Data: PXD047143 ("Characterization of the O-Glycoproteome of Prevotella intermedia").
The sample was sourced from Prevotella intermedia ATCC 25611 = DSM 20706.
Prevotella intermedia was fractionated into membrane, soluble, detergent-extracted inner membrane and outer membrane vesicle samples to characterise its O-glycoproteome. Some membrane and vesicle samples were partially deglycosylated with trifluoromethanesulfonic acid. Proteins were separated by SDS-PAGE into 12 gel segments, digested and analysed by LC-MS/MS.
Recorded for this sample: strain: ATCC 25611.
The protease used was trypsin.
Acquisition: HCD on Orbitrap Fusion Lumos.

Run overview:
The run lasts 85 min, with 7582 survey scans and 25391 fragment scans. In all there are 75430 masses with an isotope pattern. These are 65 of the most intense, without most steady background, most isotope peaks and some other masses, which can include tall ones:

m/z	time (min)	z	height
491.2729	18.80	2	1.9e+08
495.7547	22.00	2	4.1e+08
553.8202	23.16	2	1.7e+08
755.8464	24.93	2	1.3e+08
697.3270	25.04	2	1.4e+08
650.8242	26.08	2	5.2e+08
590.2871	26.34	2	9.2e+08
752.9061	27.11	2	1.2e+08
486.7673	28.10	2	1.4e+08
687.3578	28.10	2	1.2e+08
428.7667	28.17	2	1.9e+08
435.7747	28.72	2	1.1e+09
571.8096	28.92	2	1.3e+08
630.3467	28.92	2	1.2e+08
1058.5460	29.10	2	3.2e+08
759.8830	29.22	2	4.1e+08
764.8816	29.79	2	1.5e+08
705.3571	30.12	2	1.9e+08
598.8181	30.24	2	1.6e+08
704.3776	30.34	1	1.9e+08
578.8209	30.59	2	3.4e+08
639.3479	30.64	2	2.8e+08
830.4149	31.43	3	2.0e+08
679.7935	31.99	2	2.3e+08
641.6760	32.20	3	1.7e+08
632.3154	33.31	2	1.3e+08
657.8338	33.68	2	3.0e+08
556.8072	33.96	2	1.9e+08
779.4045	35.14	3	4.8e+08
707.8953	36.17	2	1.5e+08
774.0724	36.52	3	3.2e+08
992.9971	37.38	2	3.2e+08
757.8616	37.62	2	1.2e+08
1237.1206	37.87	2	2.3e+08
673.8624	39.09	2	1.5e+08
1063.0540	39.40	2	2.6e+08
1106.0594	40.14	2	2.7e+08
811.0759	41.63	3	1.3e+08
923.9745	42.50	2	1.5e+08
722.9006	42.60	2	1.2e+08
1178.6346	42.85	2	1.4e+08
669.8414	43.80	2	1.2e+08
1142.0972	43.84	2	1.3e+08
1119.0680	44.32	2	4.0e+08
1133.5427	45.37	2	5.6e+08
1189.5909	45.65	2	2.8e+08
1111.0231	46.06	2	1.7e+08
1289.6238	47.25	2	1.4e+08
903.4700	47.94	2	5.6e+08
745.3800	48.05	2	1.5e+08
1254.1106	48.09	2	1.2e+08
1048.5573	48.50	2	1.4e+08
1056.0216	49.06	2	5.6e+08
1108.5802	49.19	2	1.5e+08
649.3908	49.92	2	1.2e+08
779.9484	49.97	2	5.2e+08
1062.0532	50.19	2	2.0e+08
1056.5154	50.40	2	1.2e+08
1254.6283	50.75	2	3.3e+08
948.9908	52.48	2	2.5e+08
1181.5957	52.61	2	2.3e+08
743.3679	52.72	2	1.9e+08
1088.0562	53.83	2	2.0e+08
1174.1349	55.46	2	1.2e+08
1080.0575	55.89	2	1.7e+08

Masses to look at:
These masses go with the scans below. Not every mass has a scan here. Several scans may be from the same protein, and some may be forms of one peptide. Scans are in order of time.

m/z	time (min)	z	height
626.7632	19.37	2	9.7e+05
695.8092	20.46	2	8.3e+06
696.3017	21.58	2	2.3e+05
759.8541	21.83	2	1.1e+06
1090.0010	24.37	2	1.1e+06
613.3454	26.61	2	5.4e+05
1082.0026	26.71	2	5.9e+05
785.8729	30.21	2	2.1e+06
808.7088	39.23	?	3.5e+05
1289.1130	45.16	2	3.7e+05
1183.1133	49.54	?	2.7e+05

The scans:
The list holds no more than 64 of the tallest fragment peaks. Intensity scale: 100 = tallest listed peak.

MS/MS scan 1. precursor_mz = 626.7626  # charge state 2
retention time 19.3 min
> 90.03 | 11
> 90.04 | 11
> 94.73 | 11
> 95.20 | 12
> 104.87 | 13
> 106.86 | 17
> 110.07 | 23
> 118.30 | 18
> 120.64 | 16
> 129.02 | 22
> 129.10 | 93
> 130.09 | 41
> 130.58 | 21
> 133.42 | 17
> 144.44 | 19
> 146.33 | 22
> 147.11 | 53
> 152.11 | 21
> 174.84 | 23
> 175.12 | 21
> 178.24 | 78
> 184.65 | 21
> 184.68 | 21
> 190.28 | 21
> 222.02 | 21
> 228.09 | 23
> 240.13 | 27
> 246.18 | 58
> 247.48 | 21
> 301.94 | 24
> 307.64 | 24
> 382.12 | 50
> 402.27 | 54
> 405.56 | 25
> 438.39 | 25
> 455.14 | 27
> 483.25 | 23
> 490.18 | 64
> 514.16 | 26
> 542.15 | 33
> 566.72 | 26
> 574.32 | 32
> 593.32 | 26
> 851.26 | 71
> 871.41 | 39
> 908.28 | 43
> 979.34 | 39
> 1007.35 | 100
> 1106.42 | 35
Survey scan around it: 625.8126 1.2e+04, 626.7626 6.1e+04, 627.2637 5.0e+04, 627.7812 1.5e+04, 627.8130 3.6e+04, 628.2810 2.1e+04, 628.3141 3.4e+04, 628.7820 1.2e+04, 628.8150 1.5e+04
Call: C(+39.99)THC(+57.02)HGDGVVK, leaning, 70%; or something else, doubtful, 30%
Protein: Chaperone protein DnaJ (dnaJ, A0AAJ3RG28), if the peptide is right
Ion assignments: imm. H (110.07); y1-H2O (129.10); y1-NH3 (130.09); y1 (147.11); y2 (246.18); b3 (382.12); y4 (402.27); a4 (514.16); b4 (542.15); y6 (574.32); b7 (851.26); y8 (871.41); b8 (908.28); b9 (1007.35); b10 (1106.42)

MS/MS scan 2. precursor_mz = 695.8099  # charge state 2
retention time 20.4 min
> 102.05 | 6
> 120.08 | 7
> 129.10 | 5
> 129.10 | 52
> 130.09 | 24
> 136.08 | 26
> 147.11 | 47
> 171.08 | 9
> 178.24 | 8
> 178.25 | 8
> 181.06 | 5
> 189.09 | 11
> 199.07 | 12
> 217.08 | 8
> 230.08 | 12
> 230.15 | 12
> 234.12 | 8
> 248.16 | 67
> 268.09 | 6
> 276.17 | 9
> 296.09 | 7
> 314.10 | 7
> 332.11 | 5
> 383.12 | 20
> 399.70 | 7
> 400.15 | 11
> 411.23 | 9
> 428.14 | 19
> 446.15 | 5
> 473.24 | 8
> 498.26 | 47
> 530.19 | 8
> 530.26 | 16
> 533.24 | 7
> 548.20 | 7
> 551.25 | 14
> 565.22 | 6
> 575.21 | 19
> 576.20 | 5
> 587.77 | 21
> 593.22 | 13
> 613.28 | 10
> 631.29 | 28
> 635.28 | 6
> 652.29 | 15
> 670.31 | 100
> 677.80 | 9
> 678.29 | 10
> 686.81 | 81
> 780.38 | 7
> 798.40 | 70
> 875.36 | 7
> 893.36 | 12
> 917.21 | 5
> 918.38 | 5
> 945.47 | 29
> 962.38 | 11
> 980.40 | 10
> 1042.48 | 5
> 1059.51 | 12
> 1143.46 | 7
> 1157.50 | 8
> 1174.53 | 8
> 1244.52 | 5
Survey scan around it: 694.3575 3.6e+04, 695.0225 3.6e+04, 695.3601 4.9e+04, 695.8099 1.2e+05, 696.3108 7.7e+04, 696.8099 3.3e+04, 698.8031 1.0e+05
Call: ESDNFKGDSYTK, confident, 99%
Protein: Chaperone protein DnaJ (dnaJ, A0AAJ3RG28)
Ion assignments: a1 (102.05); imm. F (120.08); y1-H2O (129.10); y1-NH3 (130.09); imm. Y (136.08); y1 (147.11); a2 (189.09); b2-H2O (199.07); b2 (217.08); internal DN (230.08); y2-H2O (230.15); y2 (248.16); internal FK (276.17); b3-H2O (314.10); b3 (332.11); y7++ (399.70); y3 (411.23); b4-H2O (428.14); b4 (446.15); y8++ (473.24); y4 (498.26); y9++ (530.26); a5 (565.22); b5-H2O (575.21); b5-NH3 (576.20); y10++ (587.77); b5 (593.22); y5 (613.28); y11++ (631.29); y6-H2O (652.29); y6 (670.31); prec-H2O++ (686.81); y7-H2O (780.38); y7 (798.40); b8-H2O (875.36); b8 (893.36); y8 (945.47); b9-H2O (962.38); b9 (980.40); y9-NH3 (1042.48); y9 (1059.51); b10 (1143.46); y10-NH3 (1157.50); y10 (1174.53); b11 (1244.52)

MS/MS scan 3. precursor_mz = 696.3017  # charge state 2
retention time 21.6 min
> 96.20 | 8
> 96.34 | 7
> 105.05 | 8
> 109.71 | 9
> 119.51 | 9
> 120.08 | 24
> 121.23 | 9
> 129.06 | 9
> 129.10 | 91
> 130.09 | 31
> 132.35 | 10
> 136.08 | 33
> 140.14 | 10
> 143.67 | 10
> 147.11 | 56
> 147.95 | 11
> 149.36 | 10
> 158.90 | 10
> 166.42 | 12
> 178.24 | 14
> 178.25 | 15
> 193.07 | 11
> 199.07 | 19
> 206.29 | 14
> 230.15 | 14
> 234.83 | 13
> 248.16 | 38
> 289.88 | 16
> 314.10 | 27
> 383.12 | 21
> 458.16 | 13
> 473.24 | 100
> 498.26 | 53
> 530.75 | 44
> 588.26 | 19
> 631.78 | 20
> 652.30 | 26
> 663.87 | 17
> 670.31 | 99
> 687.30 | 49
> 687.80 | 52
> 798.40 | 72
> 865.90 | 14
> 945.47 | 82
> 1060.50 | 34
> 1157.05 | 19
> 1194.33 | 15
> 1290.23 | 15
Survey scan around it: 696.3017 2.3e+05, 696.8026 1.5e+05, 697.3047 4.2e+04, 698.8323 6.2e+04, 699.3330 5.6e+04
Relative to scan 2, the neutral mass is about 0.98 Da heavier. Recurring here: scan 2's y1, y2, y4, y6, y7, y8 and y8++. Shifted by that mass, divided by the ion's charge: that scan's y9 to 1060.50, y9++ to 530.75, y10++ to 588.26, y11++ to 631.78.
Call: ESDN(+0.98)FKGDSYTK, confident, 99%
Protein: Chaperone protein DnaJ (dnaJ, A0AAJ3RG28)
Ion assignments: imm. F (120.08); y1-H2O (129.10); y1-NH3 (130.09); imm. Y (136.08); y1 (147.11); b2-H2O (199.07); y2-H2O (230.15); y2 (248.16); b3-H2O (314.10); y8++ (473.24); y4 (498.26); y9++ (530.75); y10++ (588.26); y11++ (631.78); y6-H2O (652.30); y6 (670.31); prec-H2O++ (687.30); prec-H2O++ M+1 (687.80); y7 (798.40); y8 (945.47); y9 (1060.50)

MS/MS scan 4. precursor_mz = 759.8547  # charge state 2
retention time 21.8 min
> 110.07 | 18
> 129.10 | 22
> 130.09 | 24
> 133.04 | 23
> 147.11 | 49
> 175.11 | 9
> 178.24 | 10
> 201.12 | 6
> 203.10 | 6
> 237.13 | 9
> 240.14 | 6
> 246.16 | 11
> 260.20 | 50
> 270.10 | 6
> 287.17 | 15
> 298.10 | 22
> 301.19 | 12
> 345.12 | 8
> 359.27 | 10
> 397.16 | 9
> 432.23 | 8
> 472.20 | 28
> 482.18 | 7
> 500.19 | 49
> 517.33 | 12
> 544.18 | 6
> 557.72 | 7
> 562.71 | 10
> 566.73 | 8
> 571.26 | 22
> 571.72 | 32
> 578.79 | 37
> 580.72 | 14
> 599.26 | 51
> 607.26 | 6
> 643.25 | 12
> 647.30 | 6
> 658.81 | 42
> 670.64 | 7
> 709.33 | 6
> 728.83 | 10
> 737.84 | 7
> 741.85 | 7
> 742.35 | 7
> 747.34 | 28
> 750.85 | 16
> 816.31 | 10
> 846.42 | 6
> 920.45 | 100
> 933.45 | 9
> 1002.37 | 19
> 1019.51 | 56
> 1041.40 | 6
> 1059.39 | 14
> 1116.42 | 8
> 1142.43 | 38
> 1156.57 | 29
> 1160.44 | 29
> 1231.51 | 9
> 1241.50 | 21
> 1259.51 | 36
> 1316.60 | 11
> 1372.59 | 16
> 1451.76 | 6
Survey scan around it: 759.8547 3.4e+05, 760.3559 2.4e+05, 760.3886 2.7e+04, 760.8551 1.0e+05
Call: TTC(+57.02)HVC(+57.02)GGEGTVIK, confident, 99%
Protein: Chaperone protein DnaJ (dnaJ, A0AAJ3RG28)
Ion assignments: imm. H (110.07); y1-H2O (129.10); y1-NH3 (130.09); imm. C(cam) (133.04); y1 (147.11); a2 (175.11); internal TV (201.12); b2 (203.10); internal HV (237.13); y2 (260.20); internal C(+57.02)H-CO (270.10); internal C(+57.02)H (298.10); b3-H2O (345.12); y3 (359.27); internal C(+57.02)HV (397.16); a4 (472.20); b4-H2O (482.18); b4 (500.19); y5 (517.33); a5 (571.26); b11-H2O++ (571.72); y11++ (578.79); b11++ (580.72); b5 (599.26); y12++ (658.81); y13++ (709.33); prec-H2O++ (750.85); b7 (816.31); y9 (920.45); b9 (1002.37); y10 (1019.51); b10 (1059.39); b11-H2O (1142.43); y11 (1156.57); b11 (1160.44); a12 (1231.51); b12-H2O (1241.50); b12 (1259.51); y12 (1316.60); b13 (1372.59)

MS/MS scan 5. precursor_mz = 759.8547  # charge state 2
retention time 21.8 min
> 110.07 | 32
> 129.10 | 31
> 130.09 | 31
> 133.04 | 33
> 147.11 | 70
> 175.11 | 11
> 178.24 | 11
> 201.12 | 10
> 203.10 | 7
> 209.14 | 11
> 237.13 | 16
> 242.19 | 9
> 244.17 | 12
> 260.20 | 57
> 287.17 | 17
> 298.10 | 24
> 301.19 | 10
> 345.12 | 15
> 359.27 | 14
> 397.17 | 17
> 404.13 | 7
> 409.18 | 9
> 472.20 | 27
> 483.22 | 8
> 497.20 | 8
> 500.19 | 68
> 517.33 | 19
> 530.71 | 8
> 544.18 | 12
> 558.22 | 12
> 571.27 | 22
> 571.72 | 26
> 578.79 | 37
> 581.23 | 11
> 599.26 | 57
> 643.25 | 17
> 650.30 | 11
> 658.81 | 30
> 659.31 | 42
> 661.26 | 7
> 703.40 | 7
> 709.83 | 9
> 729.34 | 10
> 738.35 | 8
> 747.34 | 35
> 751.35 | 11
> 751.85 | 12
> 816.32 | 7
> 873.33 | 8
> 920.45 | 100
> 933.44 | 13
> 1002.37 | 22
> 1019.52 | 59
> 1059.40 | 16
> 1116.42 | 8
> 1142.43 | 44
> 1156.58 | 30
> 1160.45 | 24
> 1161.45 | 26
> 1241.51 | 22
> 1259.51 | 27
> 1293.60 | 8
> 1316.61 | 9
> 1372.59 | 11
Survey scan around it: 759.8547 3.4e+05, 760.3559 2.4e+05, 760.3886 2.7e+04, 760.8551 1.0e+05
Same precursor as scan 4 and at about the same time. Shared peaks include scan 4's y3, y5, y9, y10, y11, y11++, y12 and y12++.
Call: TTC(+57.02)HVC(+57.02)GGEGTVIK, confident, 99%
Protein: Chaperone protein DnaJ (dnaJ, A0AAJ3RG28)
Ion assignments: imm. H (110.07); y1-H2O (129.10); y1-NH3 (130.09); imm. C(cam) (133.04); y1 (147.11); a2 (175.11); internal TV (201.12); b2 (203.10); internal HV-CO (209.14); internal HV (237.13); y2-H2O (242.19); y2 (260.20); internal C(+57.02)H (298.10); b3-H2O (345.12); y3 (359.27); internal C(+57.02)HV (397.17); internal C(+57.02)GGE (404.13); a4 (472.20); b4 (500.19); y5 (517.33); a5 (571.27); b11-H2O++ (571.72); y11++ (578.79); b5 (599.26); y12-NH3++ (650.30); y12++ (658.81); y12++ M+1 (659.31); y7 (703.40); b7 (816.32); b8 (873.33); y9 (920.45); b9 (1002.37); y10 (1019.52); b10 (1059.40); b11-H2O (1142.43); y11 (1156.58); b11 (1160.45); b11 M+1 (1161.45); b12-H2O (1241.51); b12 (1259.51); y12 (1316.61); b13 (1372.59)

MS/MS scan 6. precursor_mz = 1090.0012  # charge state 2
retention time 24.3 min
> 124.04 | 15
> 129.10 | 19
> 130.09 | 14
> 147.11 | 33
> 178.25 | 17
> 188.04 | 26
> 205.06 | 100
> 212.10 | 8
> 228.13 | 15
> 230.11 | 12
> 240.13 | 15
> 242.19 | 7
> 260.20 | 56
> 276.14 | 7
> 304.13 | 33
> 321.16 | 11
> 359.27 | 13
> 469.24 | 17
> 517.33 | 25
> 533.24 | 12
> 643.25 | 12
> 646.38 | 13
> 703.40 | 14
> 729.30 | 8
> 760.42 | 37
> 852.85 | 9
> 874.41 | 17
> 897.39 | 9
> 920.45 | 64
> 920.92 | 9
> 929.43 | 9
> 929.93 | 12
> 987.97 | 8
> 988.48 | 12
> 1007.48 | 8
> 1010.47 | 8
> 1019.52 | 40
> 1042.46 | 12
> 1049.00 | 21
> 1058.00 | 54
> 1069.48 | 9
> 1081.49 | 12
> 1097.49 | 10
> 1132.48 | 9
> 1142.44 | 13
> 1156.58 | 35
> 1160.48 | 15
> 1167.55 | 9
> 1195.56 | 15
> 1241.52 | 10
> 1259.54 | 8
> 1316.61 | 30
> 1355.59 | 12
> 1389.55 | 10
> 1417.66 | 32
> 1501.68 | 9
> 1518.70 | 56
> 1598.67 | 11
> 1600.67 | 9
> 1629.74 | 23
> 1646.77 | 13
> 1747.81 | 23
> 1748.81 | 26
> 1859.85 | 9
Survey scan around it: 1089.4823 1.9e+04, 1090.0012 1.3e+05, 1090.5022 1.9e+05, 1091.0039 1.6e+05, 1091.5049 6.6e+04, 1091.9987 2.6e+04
Against scan 4, the neutral mass is about 660.29 Da heavier. Recurring here: scan 4's y1, y2, y3, y5, y9, y10, y11 and y12. Shifted by that mass: scan 4's b4 to 1160.48 (b10 here).
Call: GM(+15.99)VQTQTTC(+57.02)HVC(+57.02)GGEGTVIK, confident, 99%
Protein: Chaperone protein DnaJ (dnaJ, A0AAJ3RG28)
Ion assignments: y1-H2O (129.10); y1-NH3 (130.09); y1 (147.11); b2 (205.06); internal QT-H2O (212.10); internal VQ (228.13); internal QT (230.11); b3-CH4SO (240.13); y2-H2O (242.19); y2 (260.20); a3 (276.14); b3 (304.13); y3 (359.27); b5-CH4SO (469.24); y5 (517.33); b5 (533.24); y6 (646.38); y7 (703.40); y8 (760.42); y16++ (874.41); y9 (920.45); y17-H2O++ (929.43); y17-NH3++ (929.93); y18++ (987.97); y18++ M+1 (988.48); y10 (1019.52); prec-CH4SO++ (1058.00); prec-NH3++ (1081.49); a10 (1132.48); y11 (1156.58); b10 (1160.48); b11-CH4SO (1195.56); y12 (1316.61); b12-CH4SO (1355.59); y13 (1417.66); y14-NH3 (1501.68); y14 (1518.70); b15-CH4SO (1598.67); y15-NH3 (1629.74); y15 (1646.77); y16 (1747.81); y16 M+1 (1748.81)

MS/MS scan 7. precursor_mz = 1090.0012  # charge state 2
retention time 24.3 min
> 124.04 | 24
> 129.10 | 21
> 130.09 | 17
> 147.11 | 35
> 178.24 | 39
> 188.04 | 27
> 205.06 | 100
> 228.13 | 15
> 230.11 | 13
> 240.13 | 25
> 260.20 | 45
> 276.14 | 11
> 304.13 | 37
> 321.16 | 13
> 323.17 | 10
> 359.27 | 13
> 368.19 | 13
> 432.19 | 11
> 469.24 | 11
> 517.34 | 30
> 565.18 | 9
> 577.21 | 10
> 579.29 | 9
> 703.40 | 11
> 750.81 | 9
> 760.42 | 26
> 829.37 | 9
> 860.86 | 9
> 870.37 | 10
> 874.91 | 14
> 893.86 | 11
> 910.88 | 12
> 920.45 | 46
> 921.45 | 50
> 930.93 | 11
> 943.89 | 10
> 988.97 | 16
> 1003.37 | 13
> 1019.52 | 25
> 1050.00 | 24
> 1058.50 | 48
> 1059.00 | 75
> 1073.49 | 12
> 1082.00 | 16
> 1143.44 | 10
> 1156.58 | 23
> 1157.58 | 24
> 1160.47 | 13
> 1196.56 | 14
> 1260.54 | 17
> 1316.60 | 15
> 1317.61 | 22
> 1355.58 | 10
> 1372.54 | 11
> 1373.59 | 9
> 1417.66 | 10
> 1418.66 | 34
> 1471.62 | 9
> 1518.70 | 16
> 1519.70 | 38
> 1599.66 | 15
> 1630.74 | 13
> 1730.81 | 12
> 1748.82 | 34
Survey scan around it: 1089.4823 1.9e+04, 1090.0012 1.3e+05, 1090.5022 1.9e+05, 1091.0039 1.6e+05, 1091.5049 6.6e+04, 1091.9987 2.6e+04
The same precursor as scan 6 and at about the same time. The peaks in common include scan 6's y7, y8, y9, y10, y11, y12, y13 and y14.
Call: GM(+15.99)VQTQTTC(+57.02)HVC(+57.02)GGEGTVIK, confident, 99%
Protein: Chaperone protein DnaJ (dnaJ, A0AAJ3RG28)
Ion assignments: y1-H2O (129.10); y1-NH3 (130.09); y1 (147.11); b2 (205.06); b3-CH4SO (240.13); y2 (260.20); a3 (276.14); b3 (304.13); y3 (359.27); b4-CH4SO (368.19); b4 (432.19); b5-CH4SO (469.24); y5 (517.34); y7 (703.40); y8 (760.42); y9 (920.45); y9 M+1 (921.45); y10 (1019.52); y11 (1156.58); y11 M+1 (1157.58); b10 (1160.47); y12 (1316.60); y12 M+1 (1317.61); b12-CH4SO (1355.58); y13 (1417.66); y14 (1518.70)

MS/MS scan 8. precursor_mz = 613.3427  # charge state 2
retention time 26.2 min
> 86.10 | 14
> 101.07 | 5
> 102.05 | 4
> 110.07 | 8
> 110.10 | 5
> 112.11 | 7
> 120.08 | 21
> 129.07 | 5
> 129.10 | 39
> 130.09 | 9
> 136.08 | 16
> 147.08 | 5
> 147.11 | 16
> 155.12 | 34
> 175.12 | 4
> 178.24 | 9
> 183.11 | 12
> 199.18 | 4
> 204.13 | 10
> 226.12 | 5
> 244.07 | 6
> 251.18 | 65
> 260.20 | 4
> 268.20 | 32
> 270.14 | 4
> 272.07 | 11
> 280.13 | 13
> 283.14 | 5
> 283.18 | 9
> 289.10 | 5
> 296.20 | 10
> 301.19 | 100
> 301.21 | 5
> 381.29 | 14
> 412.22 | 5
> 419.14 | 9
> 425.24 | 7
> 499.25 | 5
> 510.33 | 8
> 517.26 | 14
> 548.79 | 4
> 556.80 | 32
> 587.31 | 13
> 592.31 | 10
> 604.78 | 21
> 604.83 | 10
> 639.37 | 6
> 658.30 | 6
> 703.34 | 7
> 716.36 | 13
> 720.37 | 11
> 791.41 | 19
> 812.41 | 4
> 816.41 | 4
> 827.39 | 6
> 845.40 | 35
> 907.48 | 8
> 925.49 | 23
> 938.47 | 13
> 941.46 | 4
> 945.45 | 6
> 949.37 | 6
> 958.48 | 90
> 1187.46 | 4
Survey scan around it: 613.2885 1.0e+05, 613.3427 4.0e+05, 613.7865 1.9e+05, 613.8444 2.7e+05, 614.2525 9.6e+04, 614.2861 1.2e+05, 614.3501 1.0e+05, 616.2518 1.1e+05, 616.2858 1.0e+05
Call: (+26.02)-IKIEEGTQPGK, fairly confident, 85%; or something else, doubtful, 15%
Protein: Chaperone protein DnaJ (dnaJ, A0AAJ3RG28)
Ion assignments: imm. L/I (86.10); imm. Q (101.07); imm. E (102.05); a1 (112.11); y1-H2O (129.10); y1-NH3 (130.09); y1 (147.11); y2 (204.13); internal QP (226.12); b2-NH3 (251.18); b2 (268.20); y3-H2O (283.18); y3 (301.19); b3 (381.29); y4-NH3 (412.22); b4 (510.33); y6 (587.31); prec-NH3++ (604.83); b5 (639.37); y7 (716.36); y8-H2O (827.39); y8 (845.40); b8-H2O (907.48); b8 (925.49); y9-NH3 (941.46); y9 (958.48)

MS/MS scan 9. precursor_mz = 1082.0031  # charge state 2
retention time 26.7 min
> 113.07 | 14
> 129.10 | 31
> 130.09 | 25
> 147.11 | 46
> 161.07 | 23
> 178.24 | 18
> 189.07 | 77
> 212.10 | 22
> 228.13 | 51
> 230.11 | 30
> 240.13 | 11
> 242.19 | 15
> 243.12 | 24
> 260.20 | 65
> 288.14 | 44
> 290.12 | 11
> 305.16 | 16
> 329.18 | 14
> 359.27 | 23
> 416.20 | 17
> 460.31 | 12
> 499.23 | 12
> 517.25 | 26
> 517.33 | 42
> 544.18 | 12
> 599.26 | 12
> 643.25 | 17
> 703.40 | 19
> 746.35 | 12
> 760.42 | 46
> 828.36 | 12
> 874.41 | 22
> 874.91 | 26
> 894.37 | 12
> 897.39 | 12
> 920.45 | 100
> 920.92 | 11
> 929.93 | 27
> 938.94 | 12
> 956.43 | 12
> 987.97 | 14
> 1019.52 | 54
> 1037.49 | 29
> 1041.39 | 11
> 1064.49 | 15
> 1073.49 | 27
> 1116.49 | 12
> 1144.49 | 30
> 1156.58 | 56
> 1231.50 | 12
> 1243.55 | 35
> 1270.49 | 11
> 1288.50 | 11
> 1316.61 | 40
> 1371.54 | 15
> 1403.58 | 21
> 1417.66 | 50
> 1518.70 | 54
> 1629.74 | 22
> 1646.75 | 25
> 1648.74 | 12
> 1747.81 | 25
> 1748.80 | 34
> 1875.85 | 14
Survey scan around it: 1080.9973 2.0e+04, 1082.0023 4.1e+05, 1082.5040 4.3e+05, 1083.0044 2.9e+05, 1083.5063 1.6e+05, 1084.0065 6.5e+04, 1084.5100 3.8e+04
Relative to scan 6, the neutral mass is about 16.00 Da lighter. The peaks in common include that scan's y11, y12, y13, y14, y15, y16, y16++ and y18++. Shifted by that mass: that scan's b2 to 189.07, b3 to 288.14, b5 to 517.25, b10 to 1144.49.
Call: GMVQTQTTC(+57.02)HVC(+57.02)GGEGTVIK, confident, 99%
Protein: Chaperone protein DnaJ (dnaJ, A0AAJ3RG28)
Ion assignments: y1-H2O (129.10); y1-NH3 (130.09); y1 (147.11); a2 (161.07); b2 (189.07); internal QT-H2O (212.10); internal VQ (228.13); internal QT (230.11); y2-H2O (242.19); y2 (260.20); b3 (288.14); internal VQT (329.18); y3 (359.27); b4 (416.20); y4 (460.31); b5-H2O (499.23); b5 (517.25); y5 (517.33); y7 (703.40); b7 (746.35); y8 (760.42); y16++ (874.41); y16++ M+1 (874.91); y9 (920.45); y17-NH3++ (929.93); y18++ (987.97); y10 (1019.52); prec-NH3++ (1073.49); a10 (1116.49); b10 (1144.49); y11 (1156.58); b11 (1243.55); y12 (1316.61); b12 (1403.58); y13 (1417.66); y14 (1518.70); y15-NH3 (1629.74); y15 (1646.75); y16 (1747.81); y16 M+1 (1748.80)

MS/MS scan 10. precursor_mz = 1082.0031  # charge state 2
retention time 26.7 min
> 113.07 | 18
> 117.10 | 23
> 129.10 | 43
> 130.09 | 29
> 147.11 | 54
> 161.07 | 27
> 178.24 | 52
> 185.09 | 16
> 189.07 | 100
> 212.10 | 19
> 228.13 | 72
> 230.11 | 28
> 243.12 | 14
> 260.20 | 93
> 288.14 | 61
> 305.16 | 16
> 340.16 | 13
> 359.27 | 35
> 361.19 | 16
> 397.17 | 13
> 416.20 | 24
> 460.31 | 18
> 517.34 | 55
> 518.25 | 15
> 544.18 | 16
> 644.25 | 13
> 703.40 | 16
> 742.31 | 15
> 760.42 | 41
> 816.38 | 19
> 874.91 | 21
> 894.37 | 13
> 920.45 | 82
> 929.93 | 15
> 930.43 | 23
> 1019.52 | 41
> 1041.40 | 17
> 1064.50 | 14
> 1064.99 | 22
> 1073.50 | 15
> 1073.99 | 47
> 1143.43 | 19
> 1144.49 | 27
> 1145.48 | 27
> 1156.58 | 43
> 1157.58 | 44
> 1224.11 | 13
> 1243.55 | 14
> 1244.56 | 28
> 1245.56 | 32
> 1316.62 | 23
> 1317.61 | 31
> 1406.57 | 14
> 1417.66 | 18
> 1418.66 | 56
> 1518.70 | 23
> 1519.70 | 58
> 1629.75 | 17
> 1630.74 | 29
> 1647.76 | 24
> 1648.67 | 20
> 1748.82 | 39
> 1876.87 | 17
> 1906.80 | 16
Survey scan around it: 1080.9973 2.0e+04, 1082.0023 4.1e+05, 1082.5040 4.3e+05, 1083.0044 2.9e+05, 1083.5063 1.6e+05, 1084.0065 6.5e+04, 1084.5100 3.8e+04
Same precursor as scan 9 and at about the same time. Shared peaks include scan 9's y5, y7, y8, y9, y10, y11, y13 and y14.
Call: GMVQTQTTC(+57.02)HVC(+57.02)GGEGTVIK, confident, 99%
Protein: Chaperone protein DnaJ (dnaJ, A0AAJ3RG28)
Ion assignments: y1-H2O (129.10); y1-NH3 (130.09); y1 (147.11); a2 (161.07); b2 (189.07); internal QT-H2O (212.10); internal VQ (228.13); internal QT (230.11); y2 (260.20); b3 (288.14); y3 (359.27); internal C(+57.02)HV (397.17); b4 (416.20); y4 (460.31); y5 (517.34); y7 (703.40); y8 (760.42); b17-NH3++ (894.37); y9 (920.45); y17-NH3++ (929.93); y17-NH3++ M+1 (930.43); y10 (1019.52); prec-NH3++ (1073.50); b10 (1144.49); b10 M+1 (1145.48); y11 (1156.58); y11 M+1 (1157.58); b11 (1243.55); y13 (1417.66); y14 (1518.70); y15-NH3 (1629.75); y15-NH3 M+1 (1630.74)

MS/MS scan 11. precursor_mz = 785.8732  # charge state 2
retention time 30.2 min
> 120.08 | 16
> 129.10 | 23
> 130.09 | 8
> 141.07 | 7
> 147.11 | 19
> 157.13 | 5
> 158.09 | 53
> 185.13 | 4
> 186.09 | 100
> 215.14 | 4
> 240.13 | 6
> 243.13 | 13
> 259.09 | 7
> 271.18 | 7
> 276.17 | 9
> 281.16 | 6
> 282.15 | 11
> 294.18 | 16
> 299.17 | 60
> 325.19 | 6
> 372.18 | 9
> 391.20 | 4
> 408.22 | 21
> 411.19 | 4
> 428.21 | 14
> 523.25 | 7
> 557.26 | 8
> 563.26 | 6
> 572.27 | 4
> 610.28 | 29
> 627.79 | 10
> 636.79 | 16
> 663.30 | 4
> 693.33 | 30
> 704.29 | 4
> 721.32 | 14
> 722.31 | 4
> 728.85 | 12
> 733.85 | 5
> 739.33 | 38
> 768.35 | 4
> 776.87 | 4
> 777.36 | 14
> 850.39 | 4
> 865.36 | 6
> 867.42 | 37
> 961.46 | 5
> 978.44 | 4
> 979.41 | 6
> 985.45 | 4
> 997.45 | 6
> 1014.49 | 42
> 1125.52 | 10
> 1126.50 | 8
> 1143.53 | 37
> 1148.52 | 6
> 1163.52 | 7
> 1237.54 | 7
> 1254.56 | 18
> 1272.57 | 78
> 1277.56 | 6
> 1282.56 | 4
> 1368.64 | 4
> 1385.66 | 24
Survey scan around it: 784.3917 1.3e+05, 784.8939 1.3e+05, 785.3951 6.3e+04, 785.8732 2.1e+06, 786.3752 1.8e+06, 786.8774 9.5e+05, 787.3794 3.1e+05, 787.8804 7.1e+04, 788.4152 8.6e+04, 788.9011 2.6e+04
Call: NAIEEFKESDNFK, confident, 99%
Protein: Chaperone protein DnaJ (dnaJ, A0AAJ3RG28)
Ion assignments: imm. F (120.08); y1-H2O (129.10); y1-NH3 (130.09); y1 (147.11); internal AI-CO (157.13); a2 (158.09); internal AI (185.13); b2 (186.09); internal IE-CO (215.14); internal IE (243.13); internal EE (259.09); a3 (271.18); y2-H2O (276.17); b3-H2O (281.16); b3-NH3 (282.15); y2 (294.18); b3 (299.17); internal IEE (372.18); y3-NH3 (391.20); y3 (408.22); b4-NH3 (411.19); b4 (428.21); y4 (523.25); b5 (557.26); y9-H2O++ (563.26); y9++ (572.27); y5 (610.28); y10-H2O++ (627.79); y10++ (636.79); y11++ (693.33); y6-H2O (721.32); y12++ (728.85); y6 (739.33); prec-H2O++ (776.87); prec-NH3++ (777.36); y7-NH3 (850.39); y7 (867.42); b8 (961.46); y8-NH3 (997.45); y8 (1014.49); y9-H2O (1125.52); y9-NH3 (1126.50); y9 (1143.53); b10 (1163.52); y10-H2O (1254.56); y10 (1272.57); b11 (1277.56); y11-NH3 (1368.64); y11 (1385.66)

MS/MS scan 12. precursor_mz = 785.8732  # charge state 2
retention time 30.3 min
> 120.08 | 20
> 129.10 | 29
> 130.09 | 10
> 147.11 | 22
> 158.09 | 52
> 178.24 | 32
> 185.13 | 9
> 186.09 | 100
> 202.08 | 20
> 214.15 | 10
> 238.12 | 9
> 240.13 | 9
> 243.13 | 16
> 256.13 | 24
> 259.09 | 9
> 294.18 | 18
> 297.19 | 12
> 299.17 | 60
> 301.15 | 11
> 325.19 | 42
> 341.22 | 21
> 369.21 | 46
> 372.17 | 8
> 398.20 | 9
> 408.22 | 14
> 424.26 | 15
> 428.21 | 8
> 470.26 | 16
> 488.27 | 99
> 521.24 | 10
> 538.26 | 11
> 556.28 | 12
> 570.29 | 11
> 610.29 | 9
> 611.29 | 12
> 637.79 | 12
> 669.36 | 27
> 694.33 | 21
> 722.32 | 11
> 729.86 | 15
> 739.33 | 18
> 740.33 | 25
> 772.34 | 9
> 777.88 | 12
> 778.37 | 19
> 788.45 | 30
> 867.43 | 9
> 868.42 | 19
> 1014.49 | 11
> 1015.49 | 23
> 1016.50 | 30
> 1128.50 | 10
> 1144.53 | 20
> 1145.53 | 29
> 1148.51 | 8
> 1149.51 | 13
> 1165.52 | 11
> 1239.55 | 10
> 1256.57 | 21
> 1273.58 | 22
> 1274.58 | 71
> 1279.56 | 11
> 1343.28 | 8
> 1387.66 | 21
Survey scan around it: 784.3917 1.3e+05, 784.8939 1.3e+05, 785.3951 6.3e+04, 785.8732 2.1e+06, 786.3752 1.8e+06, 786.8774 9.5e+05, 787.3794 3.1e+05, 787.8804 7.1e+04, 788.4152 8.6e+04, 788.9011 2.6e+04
Same precursor as scan 11 and at about the same time. Recurring here: that scan's b4, y1, y2, y3, y5, y6, y7 and y8.
Call: NAIEEFKESDNFK, confident, 99%
Protein: Chaperone protein DnaJ (dnaJ, A0AAJ3RG28)
Ion assignments: imm. F (120.08); y1-H2O (129.10); y1-NH3 (130.09); y1 (147.11); a2 (158.09); b2 (186.09); y2 (294.18); b3 (299.17); internal IEE (372.17); y3 (408.22); b4 (428.21); y5 (610.29); y6 (739.33); y7 (867.43); y8 (1014.49)

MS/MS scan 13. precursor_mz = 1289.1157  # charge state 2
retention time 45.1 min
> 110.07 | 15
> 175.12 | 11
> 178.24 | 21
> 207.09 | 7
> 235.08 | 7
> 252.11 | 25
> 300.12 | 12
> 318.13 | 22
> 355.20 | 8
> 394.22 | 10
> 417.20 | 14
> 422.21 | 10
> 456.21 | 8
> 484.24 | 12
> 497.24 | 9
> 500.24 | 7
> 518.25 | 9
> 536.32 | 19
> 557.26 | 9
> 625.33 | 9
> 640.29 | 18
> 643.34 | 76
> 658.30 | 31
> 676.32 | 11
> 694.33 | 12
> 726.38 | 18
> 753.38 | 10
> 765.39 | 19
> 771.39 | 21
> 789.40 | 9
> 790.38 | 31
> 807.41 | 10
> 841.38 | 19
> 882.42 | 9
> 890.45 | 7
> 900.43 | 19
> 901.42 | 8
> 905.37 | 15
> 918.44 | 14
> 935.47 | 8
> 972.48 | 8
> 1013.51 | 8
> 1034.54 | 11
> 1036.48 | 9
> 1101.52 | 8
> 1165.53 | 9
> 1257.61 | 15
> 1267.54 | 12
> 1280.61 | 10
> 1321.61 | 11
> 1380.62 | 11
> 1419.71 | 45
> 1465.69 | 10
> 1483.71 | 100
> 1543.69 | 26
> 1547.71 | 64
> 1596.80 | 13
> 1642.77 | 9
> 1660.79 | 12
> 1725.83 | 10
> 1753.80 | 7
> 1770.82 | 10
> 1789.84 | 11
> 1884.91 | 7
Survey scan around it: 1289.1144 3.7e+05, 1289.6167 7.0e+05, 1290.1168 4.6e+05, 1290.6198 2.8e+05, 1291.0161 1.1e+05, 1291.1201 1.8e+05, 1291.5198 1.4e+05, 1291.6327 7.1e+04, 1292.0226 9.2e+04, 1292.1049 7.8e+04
Call: HNGITGNIQVYIEEEDNDTFIR, confident, 99%
Protein: Chaperone protein DnaJ (dnaJ, A0AAJ3RG28)
Ion assignments: imm. H (110.07); y1 (175.12); b2-NH3 (235.08); b2 (252.11); a4 (394.22); b4 (422.21); y4 (536.32); b7-H2O (676.32); b7 (694.33); y6 (765.39); b8-H2O (789.40); b8-NH3 (790.38); b8 (807.41); b9-NH3 (918.44); b9 (935.47); b10 (1034.54); y10 (1267.54); prec-NH3++ (1280.61); y11 (1380.62); y12 (1543.69); y13 (1642.77); y14-NH3 (1753.80); y14 (1770.82)

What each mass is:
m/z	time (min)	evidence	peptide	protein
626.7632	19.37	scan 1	C(+39.99)THC(+57.02)HGDGVVK (uncertain)	dnaJ, if the peptide is right
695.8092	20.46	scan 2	ESDNFKGDSYTK	dnaJ
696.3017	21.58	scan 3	ESDN(+0.98)FKGDSYTK	dnaJ
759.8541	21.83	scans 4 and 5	TTC(+57.02)HVC(+57.02)GGEGTVIK	dnaJ
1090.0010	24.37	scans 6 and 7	GM(+15.99)VQTQTTC(+57.02)HVC(+57.02)GGEGTVIK	dnaJ
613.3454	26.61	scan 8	(+26.02)-IKIEEGTQPGK	dnaJ
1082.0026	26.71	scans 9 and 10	GMVQTQTTC(+57.02)HVC(+57.02)GGEGTVIK	dnaJ
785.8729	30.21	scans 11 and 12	NAIEEFKESDNFK	dnaJ
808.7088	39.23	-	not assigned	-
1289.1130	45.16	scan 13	HNGITGNIQVYIEEEDNDTFIR	dnaJ
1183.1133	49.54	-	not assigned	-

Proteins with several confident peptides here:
- Scans 2, 3, 4, 5, 6, 7, 8, 9, 10, 11, 12 and 13: 6 peptides of Chaperone protein DnaJ (dnaJ, A0AAJ3RG28). These scans cover residues 188-207, 250-271, 305-315 and 355-373 of its 385 residues. Scan 1 may belong here too.